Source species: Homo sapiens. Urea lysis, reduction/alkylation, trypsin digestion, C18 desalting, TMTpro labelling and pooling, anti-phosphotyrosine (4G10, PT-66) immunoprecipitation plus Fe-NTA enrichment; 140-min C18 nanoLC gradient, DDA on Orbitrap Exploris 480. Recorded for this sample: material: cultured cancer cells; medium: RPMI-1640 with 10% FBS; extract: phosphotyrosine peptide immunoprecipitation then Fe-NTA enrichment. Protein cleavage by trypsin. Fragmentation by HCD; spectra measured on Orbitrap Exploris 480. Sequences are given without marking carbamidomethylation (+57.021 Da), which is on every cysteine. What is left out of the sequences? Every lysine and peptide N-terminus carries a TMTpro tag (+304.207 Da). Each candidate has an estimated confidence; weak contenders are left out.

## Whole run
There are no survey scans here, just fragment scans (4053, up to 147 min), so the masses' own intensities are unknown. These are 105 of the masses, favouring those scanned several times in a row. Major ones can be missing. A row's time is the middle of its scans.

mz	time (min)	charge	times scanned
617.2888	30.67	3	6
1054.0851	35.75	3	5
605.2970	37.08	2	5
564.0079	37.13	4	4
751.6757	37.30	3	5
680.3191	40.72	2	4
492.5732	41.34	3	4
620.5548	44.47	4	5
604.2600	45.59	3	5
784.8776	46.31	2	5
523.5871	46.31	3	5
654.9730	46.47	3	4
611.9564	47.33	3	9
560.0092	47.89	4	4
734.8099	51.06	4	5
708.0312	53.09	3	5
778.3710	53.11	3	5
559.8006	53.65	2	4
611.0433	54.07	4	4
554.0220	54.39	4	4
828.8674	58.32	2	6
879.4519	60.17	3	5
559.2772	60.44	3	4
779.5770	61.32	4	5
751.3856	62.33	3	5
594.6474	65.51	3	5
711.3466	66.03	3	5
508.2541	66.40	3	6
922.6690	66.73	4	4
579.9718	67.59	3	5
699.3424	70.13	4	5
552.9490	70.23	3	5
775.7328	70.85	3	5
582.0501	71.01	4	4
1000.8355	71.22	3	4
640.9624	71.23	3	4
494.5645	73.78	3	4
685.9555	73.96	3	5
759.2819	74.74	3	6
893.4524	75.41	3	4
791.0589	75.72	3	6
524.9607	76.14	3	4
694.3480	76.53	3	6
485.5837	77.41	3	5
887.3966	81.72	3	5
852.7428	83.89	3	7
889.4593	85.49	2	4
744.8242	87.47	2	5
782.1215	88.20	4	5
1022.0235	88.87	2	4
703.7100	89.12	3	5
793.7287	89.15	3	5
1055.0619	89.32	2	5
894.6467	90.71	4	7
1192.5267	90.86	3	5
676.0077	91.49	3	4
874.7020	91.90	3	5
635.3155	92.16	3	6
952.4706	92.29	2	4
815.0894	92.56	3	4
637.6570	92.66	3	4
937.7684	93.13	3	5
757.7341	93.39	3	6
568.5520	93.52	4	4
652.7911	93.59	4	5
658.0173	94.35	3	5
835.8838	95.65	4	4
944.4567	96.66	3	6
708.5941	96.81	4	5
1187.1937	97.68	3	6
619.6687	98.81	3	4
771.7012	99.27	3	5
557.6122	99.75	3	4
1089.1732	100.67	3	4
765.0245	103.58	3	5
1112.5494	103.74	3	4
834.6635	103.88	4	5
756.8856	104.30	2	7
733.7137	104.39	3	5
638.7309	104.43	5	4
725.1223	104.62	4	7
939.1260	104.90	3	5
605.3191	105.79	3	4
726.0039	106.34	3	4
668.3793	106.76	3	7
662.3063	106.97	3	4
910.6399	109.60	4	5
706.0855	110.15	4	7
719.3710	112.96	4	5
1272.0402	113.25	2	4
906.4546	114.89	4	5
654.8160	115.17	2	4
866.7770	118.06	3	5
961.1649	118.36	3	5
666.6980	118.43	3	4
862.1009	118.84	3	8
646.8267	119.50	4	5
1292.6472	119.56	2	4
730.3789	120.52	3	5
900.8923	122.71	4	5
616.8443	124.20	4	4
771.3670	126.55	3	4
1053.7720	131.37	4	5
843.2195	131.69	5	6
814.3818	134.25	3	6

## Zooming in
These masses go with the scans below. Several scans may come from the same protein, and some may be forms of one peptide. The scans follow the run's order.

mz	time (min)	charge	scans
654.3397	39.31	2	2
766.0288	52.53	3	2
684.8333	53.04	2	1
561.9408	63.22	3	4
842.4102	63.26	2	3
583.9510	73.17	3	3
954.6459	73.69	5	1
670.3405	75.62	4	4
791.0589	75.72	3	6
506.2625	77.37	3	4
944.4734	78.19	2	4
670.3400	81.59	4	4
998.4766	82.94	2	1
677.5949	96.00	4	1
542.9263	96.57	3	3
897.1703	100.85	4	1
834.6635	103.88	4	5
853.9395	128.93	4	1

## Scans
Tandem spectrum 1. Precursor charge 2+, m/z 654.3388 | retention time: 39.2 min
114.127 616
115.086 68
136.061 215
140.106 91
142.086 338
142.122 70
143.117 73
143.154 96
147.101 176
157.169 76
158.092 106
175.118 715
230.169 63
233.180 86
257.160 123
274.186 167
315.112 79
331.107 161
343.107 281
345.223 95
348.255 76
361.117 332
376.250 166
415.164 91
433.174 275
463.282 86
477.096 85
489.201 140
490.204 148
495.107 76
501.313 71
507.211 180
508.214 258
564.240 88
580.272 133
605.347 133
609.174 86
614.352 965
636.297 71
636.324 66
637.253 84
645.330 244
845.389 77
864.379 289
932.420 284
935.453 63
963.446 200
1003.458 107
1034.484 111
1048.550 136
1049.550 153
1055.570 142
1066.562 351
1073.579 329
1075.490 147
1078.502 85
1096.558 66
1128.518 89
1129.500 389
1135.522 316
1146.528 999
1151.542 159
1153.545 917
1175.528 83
Peptide candidates:
- ASTY[Phospho]GVAVR [secure]
Peak identities: 158.09 (y1-NH3); 175.12 (y1); 257.16 (y2-NH3); 274.19 (y2); 345.22 (y3); 348.26 (a1); 376.25 (b1); 463.28 (b2); 501.31 (y5); 605.35 (parent-H3PO4++); 645.33 (parent-H2O++); 845.39 (y7); 864.38 (b5); 932.42 (y8); 935.45 (a6); 963.45 (b6); 1034.48 (b7)

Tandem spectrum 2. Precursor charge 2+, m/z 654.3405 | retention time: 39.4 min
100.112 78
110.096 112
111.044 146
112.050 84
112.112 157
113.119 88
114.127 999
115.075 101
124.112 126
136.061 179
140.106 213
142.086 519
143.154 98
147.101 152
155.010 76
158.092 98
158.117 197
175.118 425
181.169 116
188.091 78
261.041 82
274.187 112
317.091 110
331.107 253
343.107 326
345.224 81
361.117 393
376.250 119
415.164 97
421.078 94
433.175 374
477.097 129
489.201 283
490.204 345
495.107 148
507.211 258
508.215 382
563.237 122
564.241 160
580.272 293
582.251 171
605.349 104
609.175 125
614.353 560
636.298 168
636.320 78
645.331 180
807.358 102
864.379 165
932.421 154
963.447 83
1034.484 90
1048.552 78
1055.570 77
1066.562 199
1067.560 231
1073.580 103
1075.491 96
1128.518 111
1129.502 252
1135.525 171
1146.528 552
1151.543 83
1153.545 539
The same precursor as scan 1 and at about the same time. Shared peaks include that scan's b1, b5, b6, b7, y1, y2, y3 and y8.
Peptide candidates:
- ASTY[Phospho]GVAVR [probable]
Peak identities: 158.09 (y1-NH3); 175.12 (y1); 274.19 (y2); 345.22 (y3); 376.25 (b1); 605.35 (parent-H3PO4++); 645.33 (parent-H2O++); 807.36 (b4); 864.38 (b5); 932.42 (y8); 963.45 (b6); 1034.48 (b7)

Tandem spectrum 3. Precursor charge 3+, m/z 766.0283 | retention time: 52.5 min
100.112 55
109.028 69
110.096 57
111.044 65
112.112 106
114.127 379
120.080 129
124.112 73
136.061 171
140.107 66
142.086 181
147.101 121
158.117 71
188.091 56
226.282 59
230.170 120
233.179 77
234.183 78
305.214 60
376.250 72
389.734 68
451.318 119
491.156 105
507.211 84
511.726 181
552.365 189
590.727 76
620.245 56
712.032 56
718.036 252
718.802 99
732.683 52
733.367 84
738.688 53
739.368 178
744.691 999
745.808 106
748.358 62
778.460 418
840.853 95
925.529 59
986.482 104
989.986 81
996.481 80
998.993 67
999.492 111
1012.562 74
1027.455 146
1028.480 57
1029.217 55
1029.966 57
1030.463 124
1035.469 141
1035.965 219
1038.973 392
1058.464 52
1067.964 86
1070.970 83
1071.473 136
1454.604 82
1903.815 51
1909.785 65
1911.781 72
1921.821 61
Peptide candidates:
- ACY[Phospho]RDM[Oxidation]SSFPETK [probable]
Peak identities: 120.08 (imm(F)); 305.21 (tag ion); 376.25 (b1); 389.73 (y4++); 451.32 (y1); 552.37 (y2); 590.73 (b6-NH3++); 733.37 (parent-H3PO4+++); 744.69 (parent-CH4SO+++); 778.46 (y4); 925.53 (y5); 1012.56 (y6); 1454.60 (b9-CH4SO)

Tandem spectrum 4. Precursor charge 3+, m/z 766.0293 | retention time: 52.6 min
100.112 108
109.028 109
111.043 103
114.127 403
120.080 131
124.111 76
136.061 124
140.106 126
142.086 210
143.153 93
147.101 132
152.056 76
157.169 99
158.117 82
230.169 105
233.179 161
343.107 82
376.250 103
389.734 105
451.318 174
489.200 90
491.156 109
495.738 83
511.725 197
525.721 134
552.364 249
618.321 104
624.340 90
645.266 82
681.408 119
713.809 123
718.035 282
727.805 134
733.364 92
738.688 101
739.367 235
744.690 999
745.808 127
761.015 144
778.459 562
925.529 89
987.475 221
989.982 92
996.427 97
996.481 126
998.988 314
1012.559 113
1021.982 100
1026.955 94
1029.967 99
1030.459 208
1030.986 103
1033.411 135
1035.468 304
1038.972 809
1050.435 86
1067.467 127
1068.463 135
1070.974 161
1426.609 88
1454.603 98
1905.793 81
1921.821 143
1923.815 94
The same precursor as scan 3 and at about the same time. The peaks in common include scan 3's b1, y1, y2, y4, y4++, y5 and y6.
Peptide candidates:
- ACY[Phospho]RDM[Oxidation]SSFPETK [secure]
Peak identities: 120.08 (imm(F)); 376.25 (b1); 389.73 (y4++); 451.32 (y1); 525.72 (b5++); 552.36 (y2); 681.41 (y3); 733.36 (parent-H3PO4+++); 744.69 (parent-CH4SO+++); 778.46 (y4); 925.53 (y5); 1012.56 (y6); 1033.41 (b5-NH3); 1050.44 (b5); 1454.60 (b9-CH4SO)

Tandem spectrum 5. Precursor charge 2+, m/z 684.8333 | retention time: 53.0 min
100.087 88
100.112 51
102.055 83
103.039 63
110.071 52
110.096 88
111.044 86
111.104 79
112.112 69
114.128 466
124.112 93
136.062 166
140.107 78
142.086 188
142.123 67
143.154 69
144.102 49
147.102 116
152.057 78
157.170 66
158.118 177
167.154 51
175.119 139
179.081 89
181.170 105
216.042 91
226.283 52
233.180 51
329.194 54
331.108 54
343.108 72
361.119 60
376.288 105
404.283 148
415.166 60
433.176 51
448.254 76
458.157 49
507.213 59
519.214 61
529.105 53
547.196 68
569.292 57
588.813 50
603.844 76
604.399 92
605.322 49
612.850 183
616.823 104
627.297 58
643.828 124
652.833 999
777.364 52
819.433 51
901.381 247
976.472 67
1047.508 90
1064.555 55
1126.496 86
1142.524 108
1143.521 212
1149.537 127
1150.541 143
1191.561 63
Peptide candidates:
- VSIY[Phospho]EAM[Oxidation]R [probable]
Peak identities: 102.06 (imm(E)); 175.12 (y1); 216.04 (imm(Y(ph))); 329.19 (y3-CH4SO); 376.29 (a1); 404.28 (b1); 604.40 (b3); 652.83 (parent-CH4SO++); 901.38 (y7-CH4SO); 976.47 (b5); 1047.51 (b6)

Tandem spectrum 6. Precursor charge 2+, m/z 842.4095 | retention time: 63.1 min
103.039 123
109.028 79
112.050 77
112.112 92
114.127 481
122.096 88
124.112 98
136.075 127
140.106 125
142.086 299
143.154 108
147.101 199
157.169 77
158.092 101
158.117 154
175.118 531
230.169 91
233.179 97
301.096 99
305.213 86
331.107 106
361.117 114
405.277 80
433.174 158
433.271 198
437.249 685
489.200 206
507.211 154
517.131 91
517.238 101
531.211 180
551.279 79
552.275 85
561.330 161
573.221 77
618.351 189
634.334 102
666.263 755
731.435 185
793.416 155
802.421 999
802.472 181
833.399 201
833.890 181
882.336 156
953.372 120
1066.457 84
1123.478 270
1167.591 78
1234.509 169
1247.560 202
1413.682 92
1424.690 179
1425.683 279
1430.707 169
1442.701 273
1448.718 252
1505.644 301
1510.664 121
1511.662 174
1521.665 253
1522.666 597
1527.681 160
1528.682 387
Peptide candidates:
- QQGLASY[Phospho]DYVR [secure]
Peak identities: 136.08 (imm(Y)); 158.09 (y1-NH3); 175.12 (y1); 305.21 (tag ion); 405.28 (a1); 433.27 (b1); 437.25 (y3); 517.13 (internal ASY[Phospho]D); 552.28 (y4); 561.33 (b2); 618.35 (b3); 731.44 (b4); 793.42 (parent-H3PO4++); 802.47 (b5); 833.40 (parent-H2O++); 833.89 (parent-NH3++); 882.34 (y6); 953.37 (y7); 1066.46 (y8); 1123.48 (y9); 1234.51 (y10-NH3); 1247.56 (b8)

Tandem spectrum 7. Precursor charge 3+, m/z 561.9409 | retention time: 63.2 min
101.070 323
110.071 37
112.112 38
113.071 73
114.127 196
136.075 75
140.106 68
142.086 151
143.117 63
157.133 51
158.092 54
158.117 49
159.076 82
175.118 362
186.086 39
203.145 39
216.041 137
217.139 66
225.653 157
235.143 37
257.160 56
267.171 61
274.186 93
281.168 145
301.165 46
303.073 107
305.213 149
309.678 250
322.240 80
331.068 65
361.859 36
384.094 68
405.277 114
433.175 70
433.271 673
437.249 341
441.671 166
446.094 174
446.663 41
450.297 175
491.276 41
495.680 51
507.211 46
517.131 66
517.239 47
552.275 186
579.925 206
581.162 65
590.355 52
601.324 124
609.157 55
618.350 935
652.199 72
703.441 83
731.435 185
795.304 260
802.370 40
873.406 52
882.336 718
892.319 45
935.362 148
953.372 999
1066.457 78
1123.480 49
Same neutral mass as scan 6, in a different charge state and at about the same time. Recurring here: that scan's b4, y1, y3, y4, y6, y7, y8 and y9.
Peptide candidates:
- QQGLASY[Phospho]DYVR [secure]
Peak identities: 101.07 (imm(Q)); 136.08 (imm(Y)); 158.09 (y1-NH3); 159.08 (internal AS); 175.12 (y1); 186.09 (internal QG); 216.04 (imm(Y(ph))); 257.16 (y2-NH3); 274.19 (y2); 303.07 (internal SY[Phospho]-CO); 305.21 (tag ion); 331.07 (internal SY[Phospho]); 405.28 (a1); 433.27 (b1); 437.25 (y3); 441.67 (y6++); 446.09 (internal SY[Phospho]D); 517.13 (internal ASY[Phospho]D); 552.28 (y4); 590.36 (a3); 601.32 (b3-NH3); 609.16 (internal SY[Phospho]DY); 618.35 (b3); 703.44 (a4); 731.44 (b4); 795.30 (y5); 882.34 (y6); 935.36 (y7-H2O); 953.37 (y7); 1066.46 (y8); 1123.48 (y9)

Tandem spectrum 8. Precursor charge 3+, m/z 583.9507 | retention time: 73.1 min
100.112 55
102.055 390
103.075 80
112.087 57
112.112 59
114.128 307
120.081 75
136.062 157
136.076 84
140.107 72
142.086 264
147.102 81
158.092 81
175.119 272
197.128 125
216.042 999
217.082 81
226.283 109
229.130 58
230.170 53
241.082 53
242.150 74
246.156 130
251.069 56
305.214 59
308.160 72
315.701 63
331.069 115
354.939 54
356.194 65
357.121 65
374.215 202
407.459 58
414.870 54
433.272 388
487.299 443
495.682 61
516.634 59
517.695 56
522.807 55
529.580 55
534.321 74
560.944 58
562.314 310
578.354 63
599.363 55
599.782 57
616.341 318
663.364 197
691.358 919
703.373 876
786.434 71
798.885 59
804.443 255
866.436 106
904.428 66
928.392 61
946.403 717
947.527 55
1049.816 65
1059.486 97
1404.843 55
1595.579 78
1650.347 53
Peptide candidates:
- QEELY[Phospho]SELQAR [secure]
Peak identities: 102.06 (imm(E)); 112.09 (imm(R-NH3)); 136.08 (imm(Y)); 158.09 (y1-NH3); 175.12 (y1); 216.04 (imm(Y(ph))); 217.08 (internal SE); 229.13 (y2-NH3); 242.15 (internal LQ); 246.16 (y2); 305.21 (tag ion); 331.07 (internal Y[Phospho]S); 357.12 (internal LY[Phospho]); 374.22 (y3); 433.27 (b1); 487.30 (y4); 534.32 (a2); 562.31 (b2); 616.34 (y5); 663.36 (a3); 691.36 (b3); 703.37 (y6); 786.43 (b4-H2O); 804.44 (b4); 928.39 (y7-H2O); 946.40 (y7); 1059.49 (y8)

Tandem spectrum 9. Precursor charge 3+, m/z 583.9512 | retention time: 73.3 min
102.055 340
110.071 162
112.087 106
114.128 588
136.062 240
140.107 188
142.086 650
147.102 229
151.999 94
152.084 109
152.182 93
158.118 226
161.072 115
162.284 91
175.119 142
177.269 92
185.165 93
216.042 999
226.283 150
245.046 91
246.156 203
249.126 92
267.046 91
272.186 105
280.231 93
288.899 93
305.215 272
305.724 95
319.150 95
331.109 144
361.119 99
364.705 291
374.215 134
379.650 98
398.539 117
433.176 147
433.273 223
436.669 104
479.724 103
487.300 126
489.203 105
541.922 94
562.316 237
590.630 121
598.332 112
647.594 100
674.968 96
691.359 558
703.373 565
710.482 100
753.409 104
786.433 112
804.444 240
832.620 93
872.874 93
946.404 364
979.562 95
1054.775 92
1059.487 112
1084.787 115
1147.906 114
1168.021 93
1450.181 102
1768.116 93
Same precursor as scan 8 and at about the same time. Recurring here: that scan's b4, y1, y2, y3, y4, y6, y7 and y8.
Peptide candidates:
- QEELY[Phospho]SELQAR [secure]
Peak identities: 102.06 (imm(E)); 112.09 (imm(R-NH3)); 175.12 (y1); 216.04 (imm(Y(ph))); 246.16 (y2); 305.22 (tag ion); 374.22 (y3); 433.27 (b1); 487.30 (y4); 562.32 (b2); 598.33 (y5-H2O); 691.36 (b3); 703.37 (y6); 786.43 (b4-H2O); 804.44 (b4); 946.40 (y7); 1059.49 (y8)

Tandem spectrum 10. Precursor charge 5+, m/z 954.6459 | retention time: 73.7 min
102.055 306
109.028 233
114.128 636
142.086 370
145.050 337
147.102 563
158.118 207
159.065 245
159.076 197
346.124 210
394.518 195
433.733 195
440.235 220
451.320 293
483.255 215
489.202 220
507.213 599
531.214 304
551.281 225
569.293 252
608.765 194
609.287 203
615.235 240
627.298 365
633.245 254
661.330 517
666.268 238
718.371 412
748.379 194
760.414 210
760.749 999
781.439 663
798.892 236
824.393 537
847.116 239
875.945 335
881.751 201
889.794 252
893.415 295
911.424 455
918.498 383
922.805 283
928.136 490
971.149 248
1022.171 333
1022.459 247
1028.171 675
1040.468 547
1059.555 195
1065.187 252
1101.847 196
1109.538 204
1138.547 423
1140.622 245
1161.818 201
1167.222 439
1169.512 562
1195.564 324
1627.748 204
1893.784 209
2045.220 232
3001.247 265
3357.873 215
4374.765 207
Peptide candidates:
- IY[Phospho]YSEETSSDQGNEDEEEPKEVSSSTELHSNEK [secure]
Peak identities: 102.06 (imm(E)); 346.12 (internal SEE); 451.32 (y1); 661.33 (b2); 718.37 (y10++); 760.75 (y15+++); 781.44 (y4); 824.39 (b3); 875.95 (y13++); 889.79 (y18+++); 893.42 (b4-H2O); 911.42 (b4); 918.50 (y5); 928.14 (y19+++); 971.15 (y20+++); 1022.46 (b5-H2O); 1028.17 (y22+++); 1040.47 (b5); 1140.62 (y15++); 1167.22 (y26+++); 1169.51 (b6)

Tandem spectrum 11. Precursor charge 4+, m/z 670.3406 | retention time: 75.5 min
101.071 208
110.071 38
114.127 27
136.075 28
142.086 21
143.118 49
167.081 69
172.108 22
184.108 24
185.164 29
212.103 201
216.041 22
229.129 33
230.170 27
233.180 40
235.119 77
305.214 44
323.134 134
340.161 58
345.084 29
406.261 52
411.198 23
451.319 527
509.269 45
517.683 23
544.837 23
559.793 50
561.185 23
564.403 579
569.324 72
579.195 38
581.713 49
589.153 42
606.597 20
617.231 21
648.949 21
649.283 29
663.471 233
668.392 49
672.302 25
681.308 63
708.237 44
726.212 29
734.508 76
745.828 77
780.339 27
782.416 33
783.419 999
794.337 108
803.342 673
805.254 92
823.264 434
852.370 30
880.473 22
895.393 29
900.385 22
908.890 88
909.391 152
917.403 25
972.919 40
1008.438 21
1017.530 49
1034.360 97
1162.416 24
Peptide candidates:
- TYVDPHTY[Phospho]EDPNQAVLK [secure]
Peak identities: 101.07 (imm(Q)); 110.07 (imm(H)); 136.08 (imm(Y)); 184.11 (internal PN-CO); 212.10 (internal PN); 216.04 (imm(Y(ph))); 235.12 (internal PH); 305.21 (tag ion); 340.16 (internal PNQ); 345.08 (internal TY[Phospho]); 406.26 (b1); 411.20 (internal PNQA); 451.32 (y1); 509.27 (b6++); 559.79 (b7++); 564.40 (y2); 569.32 (b2); 579.20 (internal PHTY[Phospho]); 589.15 (internal TY[Phospho]ED); 663.47 (y3); 668.39 (b3); 672.30 (b8-H2O++); 681.31 (b8++); 708.24 (internal PHTY[Phospho]E); 734.51 (y4); 745.83 (b9++); 783.42 (b4); 794.34 (b10-H2O++); 803.34 (b10++); 823.26 (internal PHTY[Phospho]ED); 880.47 (b5); 900.39 (b12-NH3++); 908.89 (b12++); 909.39 (b12++ isotope); 972.92 (b13++); 1008.44 (b14++); 1017.53 (b6)

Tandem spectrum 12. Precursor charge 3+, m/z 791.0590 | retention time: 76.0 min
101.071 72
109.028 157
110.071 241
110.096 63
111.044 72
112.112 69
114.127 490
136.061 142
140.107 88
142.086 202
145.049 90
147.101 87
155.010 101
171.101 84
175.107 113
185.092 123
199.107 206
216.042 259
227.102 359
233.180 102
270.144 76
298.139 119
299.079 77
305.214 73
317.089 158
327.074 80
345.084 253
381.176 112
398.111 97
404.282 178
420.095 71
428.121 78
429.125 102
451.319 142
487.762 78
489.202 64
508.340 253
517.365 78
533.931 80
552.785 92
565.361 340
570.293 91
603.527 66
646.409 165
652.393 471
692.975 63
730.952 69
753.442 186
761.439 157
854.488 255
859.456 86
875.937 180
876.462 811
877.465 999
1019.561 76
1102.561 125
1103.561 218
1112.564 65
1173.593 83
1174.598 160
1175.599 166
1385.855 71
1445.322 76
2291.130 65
Peptide candidates:
- VLEDDPEATY[Phospho]TTSGGK [probable]
- VLEDDPEAT[Phospho]YTTSGGK [outside chance]
The fragments leave the site open.
Peak identities (first sequence): 216.04 (imm(Y(ph))); 298.14 (internal PEA); 305.21 (tag ion); 404.28 (b1); 451.32 (y1); 508.34 (y2); 517.37 (b2); 565.36 (y3); 646.41 (b3); 652.39 (y4); 753.44 (y5); 761.44 (b4); 854.49 (y6); 876.46 (b5); 1102.56 (b7); 1173.59 (b8)

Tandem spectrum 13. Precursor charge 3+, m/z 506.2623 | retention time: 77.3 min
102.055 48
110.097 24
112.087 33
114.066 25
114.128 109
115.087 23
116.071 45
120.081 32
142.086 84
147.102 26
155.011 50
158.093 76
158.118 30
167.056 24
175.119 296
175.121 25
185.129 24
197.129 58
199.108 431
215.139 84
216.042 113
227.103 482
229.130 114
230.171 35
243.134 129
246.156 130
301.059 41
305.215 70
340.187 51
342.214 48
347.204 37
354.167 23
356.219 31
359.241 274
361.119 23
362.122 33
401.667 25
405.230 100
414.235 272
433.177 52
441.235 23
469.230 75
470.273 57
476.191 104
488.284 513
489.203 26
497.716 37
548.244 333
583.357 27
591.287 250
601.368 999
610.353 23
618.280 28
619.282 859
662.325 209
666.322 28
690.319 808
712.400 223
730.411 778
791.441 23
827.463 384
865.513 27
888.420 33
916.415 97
Peptide candidates:
- Y[Phospho]AAPELEIAR [secure]
Peak identities: 102.06 (imm(E)); 112.09 (imm(R-NH3)); 158.09 (y1-NH3); 175.12 (y1); 185.13 (internal IA); 199.11 (internal PE-CO); 215.14 (internal EL-CO); 216.04 (imm(Y(ph))); 227.10 (internal PE); 229.13 (y2-NH3); 243.13 (internal EL); 246.16 (y2); 305.22 (tag ion); 340.19 (internal PEL); 342.21 (y3-NH3); 356.22 (internal LEI); 359.24 (y3); 405.23 (y7-H2O++); 414.24 (y7++); 469.23 (internal PELE); 470.27 (y4-H2O); 488.28 (y4); 548.24 (b1); 583.36 (y5-H2O); 591.29 (a2); 601.37 (y5); 619.28 (b2); 662.33 (a3); 690.32 (b3); 712.40 (y6-H2O); 730.41 (y6); 827.46 (y7); 888.42 (a5); 916.42 (b5)

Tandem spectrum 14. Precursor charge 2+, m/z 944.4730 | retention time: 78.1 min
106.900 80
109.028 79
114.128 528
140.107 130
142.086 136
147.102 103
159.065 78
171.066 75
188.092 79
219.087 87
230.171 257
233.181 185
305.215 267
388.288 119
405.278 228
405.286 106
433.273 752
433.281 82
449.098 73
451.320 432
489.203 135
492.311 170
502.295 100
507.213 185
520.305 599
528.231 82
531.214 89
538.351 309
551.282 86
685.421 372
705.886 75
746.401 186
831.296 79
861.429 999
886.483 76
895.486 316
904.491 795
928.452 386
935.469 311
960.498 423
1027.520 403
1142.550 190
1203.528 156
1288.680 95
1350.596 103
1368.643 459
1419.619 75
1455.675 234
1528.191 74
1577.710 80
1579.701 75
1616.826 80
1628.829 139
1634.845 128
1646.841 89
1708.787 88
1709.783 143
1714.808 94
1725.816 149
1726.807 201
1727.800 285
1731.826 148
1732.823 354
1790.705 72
Peptide candidates:
- QSPEDVY[Phospho]FSK [secure]
Peak identities: 305.22 (tag ion); 405.28 (a1); 433.27 (b1); 451.32 (y1); 492.31 (a2); 502.30 (b2-H2O); 520.31 (b2); 538.35 (y2); 685.42 (y3); 746.40 (b4); 831.30 (internal PEDVY[Phospho]F); 861.43 (b5); 895.49 (parent-H3PO4++); 928.45 (y4); 935.47 (parent-H2O++); 960.50 (b6); 1027.52 (y5); 1142.55 (y6); 1203.53 (b7); 1350.60 (b8); 1368.64 (y8); 1419.62 (b9-H2O); 1455.68 (y9)

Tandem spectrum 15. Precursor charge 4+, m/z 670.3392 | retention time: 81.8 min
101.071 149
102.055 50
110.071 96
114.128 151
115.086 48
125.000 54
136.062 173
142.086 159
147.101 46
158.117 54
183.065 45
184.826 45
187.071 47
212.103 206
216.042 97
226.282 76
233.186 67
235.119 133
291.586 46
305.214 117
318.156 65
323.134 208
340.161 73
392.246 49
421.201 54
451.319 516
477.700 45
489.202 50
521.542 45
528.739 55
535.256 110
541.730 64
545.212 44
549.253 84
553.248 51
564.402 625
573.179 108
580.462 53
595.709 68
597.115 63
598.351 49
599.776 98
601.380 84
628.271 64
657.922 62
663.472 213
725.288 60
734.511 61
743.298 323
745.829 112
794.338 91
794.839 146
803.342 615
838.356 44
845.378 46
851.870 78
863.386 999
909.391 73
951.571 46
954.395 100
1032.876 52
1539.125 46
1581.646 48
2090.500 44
The same precursor as scan 11, but 6 min later. A modification may sit on another residue here, which would move the fragments between the two sites. Shared peaks include that scan's b9++, b10++, y1, y2, y3 and y4.
Peptide candidates:
- TY[Phospho]VDPHTYEDPNQAVLK [secure]
Peak identities: 101.07 (imm(Q)); 102.06 (imm(E)); 110.07 (imm(H)); 212.10 (internal PN); 216.04 (imm(Y(ph))); 235.12 (internal PH); 305.21 (tag ion); 340.16 (internal PNQ); 451.32 (y1); 549.25 (b6++); 564.40 (y2); 599.78 (b7++); 628.27 (internal PHTYE); 663.47 (y3); 734.51 (y4); 743.30 (internal PHTYED); 745.83 (b9++); 794.34 (b10-H2O++); 794.84 (b10-H2O++ isotope); 803.34 (b10++); 845.38 (b4-H2O); 851.87 (b11++); 863.39 (b4)

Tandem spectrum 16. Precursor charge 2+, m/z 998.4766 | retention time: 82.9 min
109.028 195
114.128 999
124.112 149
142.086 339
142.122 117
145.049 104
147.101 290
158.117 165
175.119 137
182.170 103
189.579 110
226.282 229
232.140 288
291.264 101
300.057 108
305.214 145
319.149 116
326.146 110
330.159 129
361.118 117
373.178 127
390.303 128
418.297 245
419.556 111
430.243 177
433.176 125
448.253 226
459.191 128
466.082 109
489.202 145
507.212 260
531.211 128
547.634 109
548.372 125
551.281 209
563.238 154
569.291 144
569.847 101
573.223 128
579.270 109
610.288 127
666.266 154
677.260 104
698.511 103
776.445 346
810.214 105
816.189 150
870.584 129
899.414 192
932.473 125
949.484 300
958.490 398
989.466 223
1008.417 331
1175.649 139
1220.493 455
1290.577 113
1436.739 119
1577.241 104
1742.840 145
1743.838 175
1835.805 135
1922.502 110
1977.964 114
Peptide candidates:
- IGTAEPDY[Phospho]GALYEGR [uncertain]
- IGTAEPDYGALY[Phospho]EGR [outside chance]
The fragments leave the site open.
Peak identities (first sequence): 175.12 (y1); 232.14 (y2); 305.21 (tag ion); 390.30 (a1); 418.30 (b1); 548.37 (a3); 666.27 (y11-H2O++); 776.45 (b5); 949.48 (parent-H3PO4++); 989.47 (parent-H2O++); 1008.42 (y8); 1220.49 (y10)

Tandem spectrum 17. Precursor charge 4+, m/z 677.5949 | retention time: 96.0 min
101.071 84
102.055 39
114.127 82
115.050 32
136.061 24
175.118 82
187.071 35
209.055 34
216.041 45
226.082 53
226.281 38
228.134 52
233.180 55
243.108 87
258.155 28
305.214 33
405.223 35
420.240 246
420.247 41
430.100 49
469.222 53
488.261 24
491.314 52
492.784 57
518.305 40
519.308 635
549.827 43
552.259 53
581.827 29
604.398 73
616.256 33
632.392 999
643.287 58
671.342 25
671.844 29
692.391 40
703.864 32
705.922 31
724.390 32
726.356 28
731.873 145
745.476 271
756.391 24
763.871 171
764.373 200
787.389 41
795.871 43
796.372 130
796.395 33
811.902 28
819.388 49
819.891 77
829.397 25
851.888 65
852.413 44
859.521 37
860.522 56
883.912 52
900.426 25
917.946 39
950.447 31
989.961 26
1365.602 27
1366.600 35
Peptide candidates:
- DVIVQDDDVDCT[Phospho]LVEKR [probable]
Peak identities: 101.07 (imm(Q)); 102.06 (imm(E)); 175.12 (y1); 228.13 (internal VQ); 305.21 (tag ion); 420.24 (b1); 491.31 (a2); 519.31 (b2); 604.40 (a3); 632.39 (b3); 859.52 (b5)

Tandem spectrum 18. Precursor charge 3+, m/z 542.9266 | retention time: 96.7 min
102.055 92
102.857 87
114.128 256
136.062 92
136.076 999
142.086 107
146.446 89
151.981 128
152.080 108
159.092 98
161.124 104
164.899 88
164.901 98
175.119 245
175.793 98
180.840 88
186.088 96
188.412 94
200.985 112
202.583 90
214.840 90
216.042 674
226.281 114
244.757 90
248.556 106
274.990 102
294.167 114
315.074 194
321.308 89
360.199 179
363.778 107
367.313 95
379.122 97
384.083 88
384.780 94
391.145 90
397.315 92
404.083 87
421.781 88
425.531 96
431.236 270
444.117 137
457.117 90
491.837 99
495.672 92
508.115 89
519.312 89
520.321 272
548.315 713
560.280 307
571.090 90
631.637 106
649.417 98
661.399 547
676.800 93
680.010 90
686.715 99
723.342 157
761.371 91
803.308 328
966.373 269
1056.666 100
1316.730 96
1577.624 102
Peptide candidates:
- GWLY[Phospho]YEAGQR [uncertain]
- GWLYY[Phospho]EAGQR [uncertain]
The fragments leave the site open.
Peak identities (first sequence): 102.06 (imm(E)); 136.08 (imm(Y)); 159.09 (imm(W)); 175.12 (y1); 216.04 (imm(Y(ph))); 360.20 (y3); 431.24 (y4); 520.32 (a2); 548.32 (b2); 560.28 (y5); 661.40 (b3); 723.34 (y6); 966.37 (y7)

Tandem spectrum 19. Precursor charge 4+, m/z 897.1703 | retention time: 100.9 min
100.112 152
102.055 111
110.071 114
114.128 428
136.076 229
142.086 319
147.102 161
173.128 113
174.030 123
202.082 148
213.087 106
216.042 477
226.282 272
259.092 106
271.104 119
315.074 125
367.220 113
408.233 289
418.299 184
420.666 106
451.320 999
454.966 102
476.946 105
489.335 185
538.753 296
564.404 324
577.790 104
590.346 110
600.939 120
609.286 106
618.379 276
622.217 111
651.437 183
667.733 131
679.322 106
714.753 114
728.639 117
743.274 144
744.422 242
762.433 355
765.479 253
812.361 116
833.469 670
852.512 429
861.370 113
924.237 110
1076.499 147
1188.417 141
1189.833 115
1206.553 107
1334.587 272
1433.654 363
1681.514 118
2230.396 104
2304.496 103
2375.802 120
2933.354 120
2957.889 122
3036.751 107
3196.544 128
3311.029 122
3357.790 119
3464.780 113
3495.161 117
Peptide candidates:
- LAEGSAY[Phospho]EEVPTSM[Oxidation]M[Oxidation]YSENDISNSIK [secure]
Peak identities: 102.06 (imm(E)); 136.08 (imm(Y)); 202.08 (internal SN); 216.04 (imm(Y(ph))); 259.09 (internal EE); 315.07 (internal AY[Phospho]); 418.30 (b1); 451.32 (y1); 489.34 (b2); 564.40 (y2); 618.38 (b3); 651.44 (y3); 743.27 (internal PTSM[Oxidation]M[Oxidation]Y); 744.42 (b5-H2O); 762.43 (b5); 765.48 (y4); 833.47 (b6); 852.51 (y5); 1076.50 (b7); 1334.59 (b9); 1433.65 (b10)

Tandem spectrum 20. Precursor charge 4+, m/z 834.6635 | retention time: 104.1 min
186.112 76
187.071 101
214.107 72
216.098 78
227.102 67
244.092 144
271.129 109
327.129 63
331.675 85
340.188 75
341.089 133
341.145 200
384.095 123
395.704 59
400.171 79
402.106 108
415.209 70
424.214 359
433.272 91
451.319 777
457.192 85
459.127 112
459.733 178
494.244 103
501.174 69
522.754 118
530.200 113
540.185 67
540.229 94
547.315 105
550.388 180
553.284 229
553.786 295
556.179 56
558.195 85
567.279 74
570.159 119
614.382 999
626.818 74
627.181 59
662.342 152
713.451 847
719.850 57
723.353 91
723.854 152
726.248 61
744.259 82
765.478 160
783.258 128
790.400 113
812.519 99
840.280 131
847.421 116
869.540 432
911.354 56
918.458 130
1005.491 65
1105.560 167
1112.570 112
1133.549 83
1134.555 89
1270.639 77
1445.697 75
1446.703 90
Peptide candidates:
- GANDQGASGALSSDLELPENPY[Phospho]SQVK [secure]
Peak identities: 216.10 (internal GAS); 340.19 (internal ELP); 341.15 (internal PEN); 433.27 (b2); 451.32 (y1); 459.13 (internal Y[Phospho]SQ); 547.32 (b3); 550.39 (y2); 553.28 (y6++); 553.79 (y6++ isotope); 556.18 (internal PY[Phospho]SQ); 558.20 (internal Y[Phospho]SQV); 662.34 (b4); 723.35 (y9++); 723.85 (y9++ isotope); 765.48 (y4); 790.40 (b5); 847.42 (b6); 918.46 (b7); 1005.49 (b8); 1105.56 (y6); 1133.55 (b10); 1134.56 (b10 isotope); 1445.70 (y9); 1446.70 (y9 isotope)

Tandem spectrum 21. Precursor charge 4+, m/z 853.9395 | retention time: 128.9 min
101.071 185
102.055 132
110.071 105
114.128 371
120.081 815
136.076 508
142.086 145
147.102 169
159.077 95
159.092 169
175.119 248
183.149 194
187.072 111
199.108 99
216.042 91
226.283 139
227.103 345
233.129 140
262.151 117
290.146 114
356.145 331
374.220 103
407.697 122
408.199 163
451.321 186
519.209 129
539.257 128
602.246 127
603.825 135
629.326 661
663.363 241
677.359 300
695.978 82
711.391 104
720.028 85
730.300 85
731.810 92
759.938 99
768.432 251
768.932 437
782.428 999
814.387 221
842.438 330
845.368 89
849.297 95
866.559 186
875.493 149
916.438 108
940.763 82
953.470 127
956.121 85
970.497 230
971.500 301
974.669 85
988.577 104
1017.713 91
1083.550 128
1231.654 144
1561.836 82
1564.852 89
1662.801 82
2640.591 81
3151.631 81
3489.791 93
Peptide candidates:
- EKPY[Phospho]FPIPEEYTFIQNVPLEDR [probable]
Peak identities: 101.07 (imm(Q)); 102.06 (imm(E)); 120.08 (imm(F)); 136.08 (imm(Y)); 175.12 (y1); 199.11 (internal PE-CO); 216.04 (imm(Y(ph))); 227.10 (internal PE); 290.15 (y2); 356.15 (internal PEE); 519.21 (internal PEEY); 603.83 (b4++); 629.33 (y5); 677.36 (b5++); 782.43 (b7++); 842.44 (y7); 866.56 (b2); 953.47 (y8-NH3); 970.50 (y8)

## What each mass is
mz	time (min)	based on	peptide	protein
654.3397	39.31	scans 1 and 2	ASTY[Phospho]GVAVR	CGN
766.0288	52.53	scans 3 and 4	ACY[Phospho]RDM[Oxidation]SSFPETK	PLCG1
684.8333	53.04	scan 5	VSIY[Phospho]EAM[Oxidation]R	PLEC
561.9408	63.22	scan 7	QQGLASY[Phospho]DYVR	PLEC
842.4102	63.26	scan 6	QQGLASY[Phospho]DYVR	PLEC
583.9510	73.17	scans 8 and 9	QEELY[Phospho]SELQAR	PLEC
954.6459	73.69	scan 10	IY[Phospho]YSEETSSDQGNEDEEEPKEVSSSTELHSNEK	PLCG1
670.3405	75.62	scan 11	TYVDPHTY[Phospho]EDPNQAVLK	EPHA2
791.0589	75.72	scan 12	VLEDDPEATY[Phospho]TTSGGK (site uncertain)	EPHA2
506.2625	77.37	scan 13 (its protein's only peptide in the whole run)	Y[Phospho]AAPELEIAR	SERINC5 (rests on one peptide)
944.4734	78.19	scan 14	QSPEDVY[Phospho]FSK	EPHA2
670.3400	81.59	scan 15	TY[Phospho]VDPHTYEDPNQAVLK	EPHA2
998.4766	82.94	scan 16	IGTAEPDY[Phospho]GALYEGR (site uncertain)	PLCG1
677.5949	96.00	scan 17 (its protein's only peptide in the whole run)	DVIVQDDDVDCT[Phospho]LVEKR	PRKCG (rests on one peptide)
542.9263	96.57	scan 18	GWLY[Phospho]YEAGQR (site uncertain)	PLEC
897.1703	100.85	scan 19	LAEGSAY[Phospho]EEVPTSM[Oxidation]M[Oxidation]YSENDISNSIK	PLCG1
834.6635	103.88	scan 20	GANDQGASGALSSDLELPENPY[Phospho]SQVK	CGN
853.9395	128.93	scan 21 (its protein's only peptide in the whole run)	EKPY[Phospho]FPIPEEYTFIQNVPLEDR	HNRNPU (rests on one peptide)

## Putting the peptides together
- Scans 1, 2 and 20: 2 peptides of Cingulin (CGN, Q9P2M7). These scans cover residues 48-56 and 84-109 of its 1203 residues.
- Scans 3, 4, 10, 16 and 19: 4 peptides of 1-phosphatidylinositol 4,5-bisphosphate phosphodiesterase gamma-1 (PLCG1, P19174). These scans cover residues 466-491, 517-549, 764-778 and 975-987 of its 1290 residues.
- Scans 5, 6, 7, 8, 9 and 18: 4 peptides of Plectin (PLEC, Q15149). These scans cover residues 3358-3368, 3506-3513, 3771-3781 and 4514-4523 of its 4684 residues.
- Scans 11, 12, 14 and 15: 3 peptides of Ephrin type-A receptor 2 (EPHA2, P29317). These scans cover residues 569-578, 587-603 and 763-778 of its 976 residues.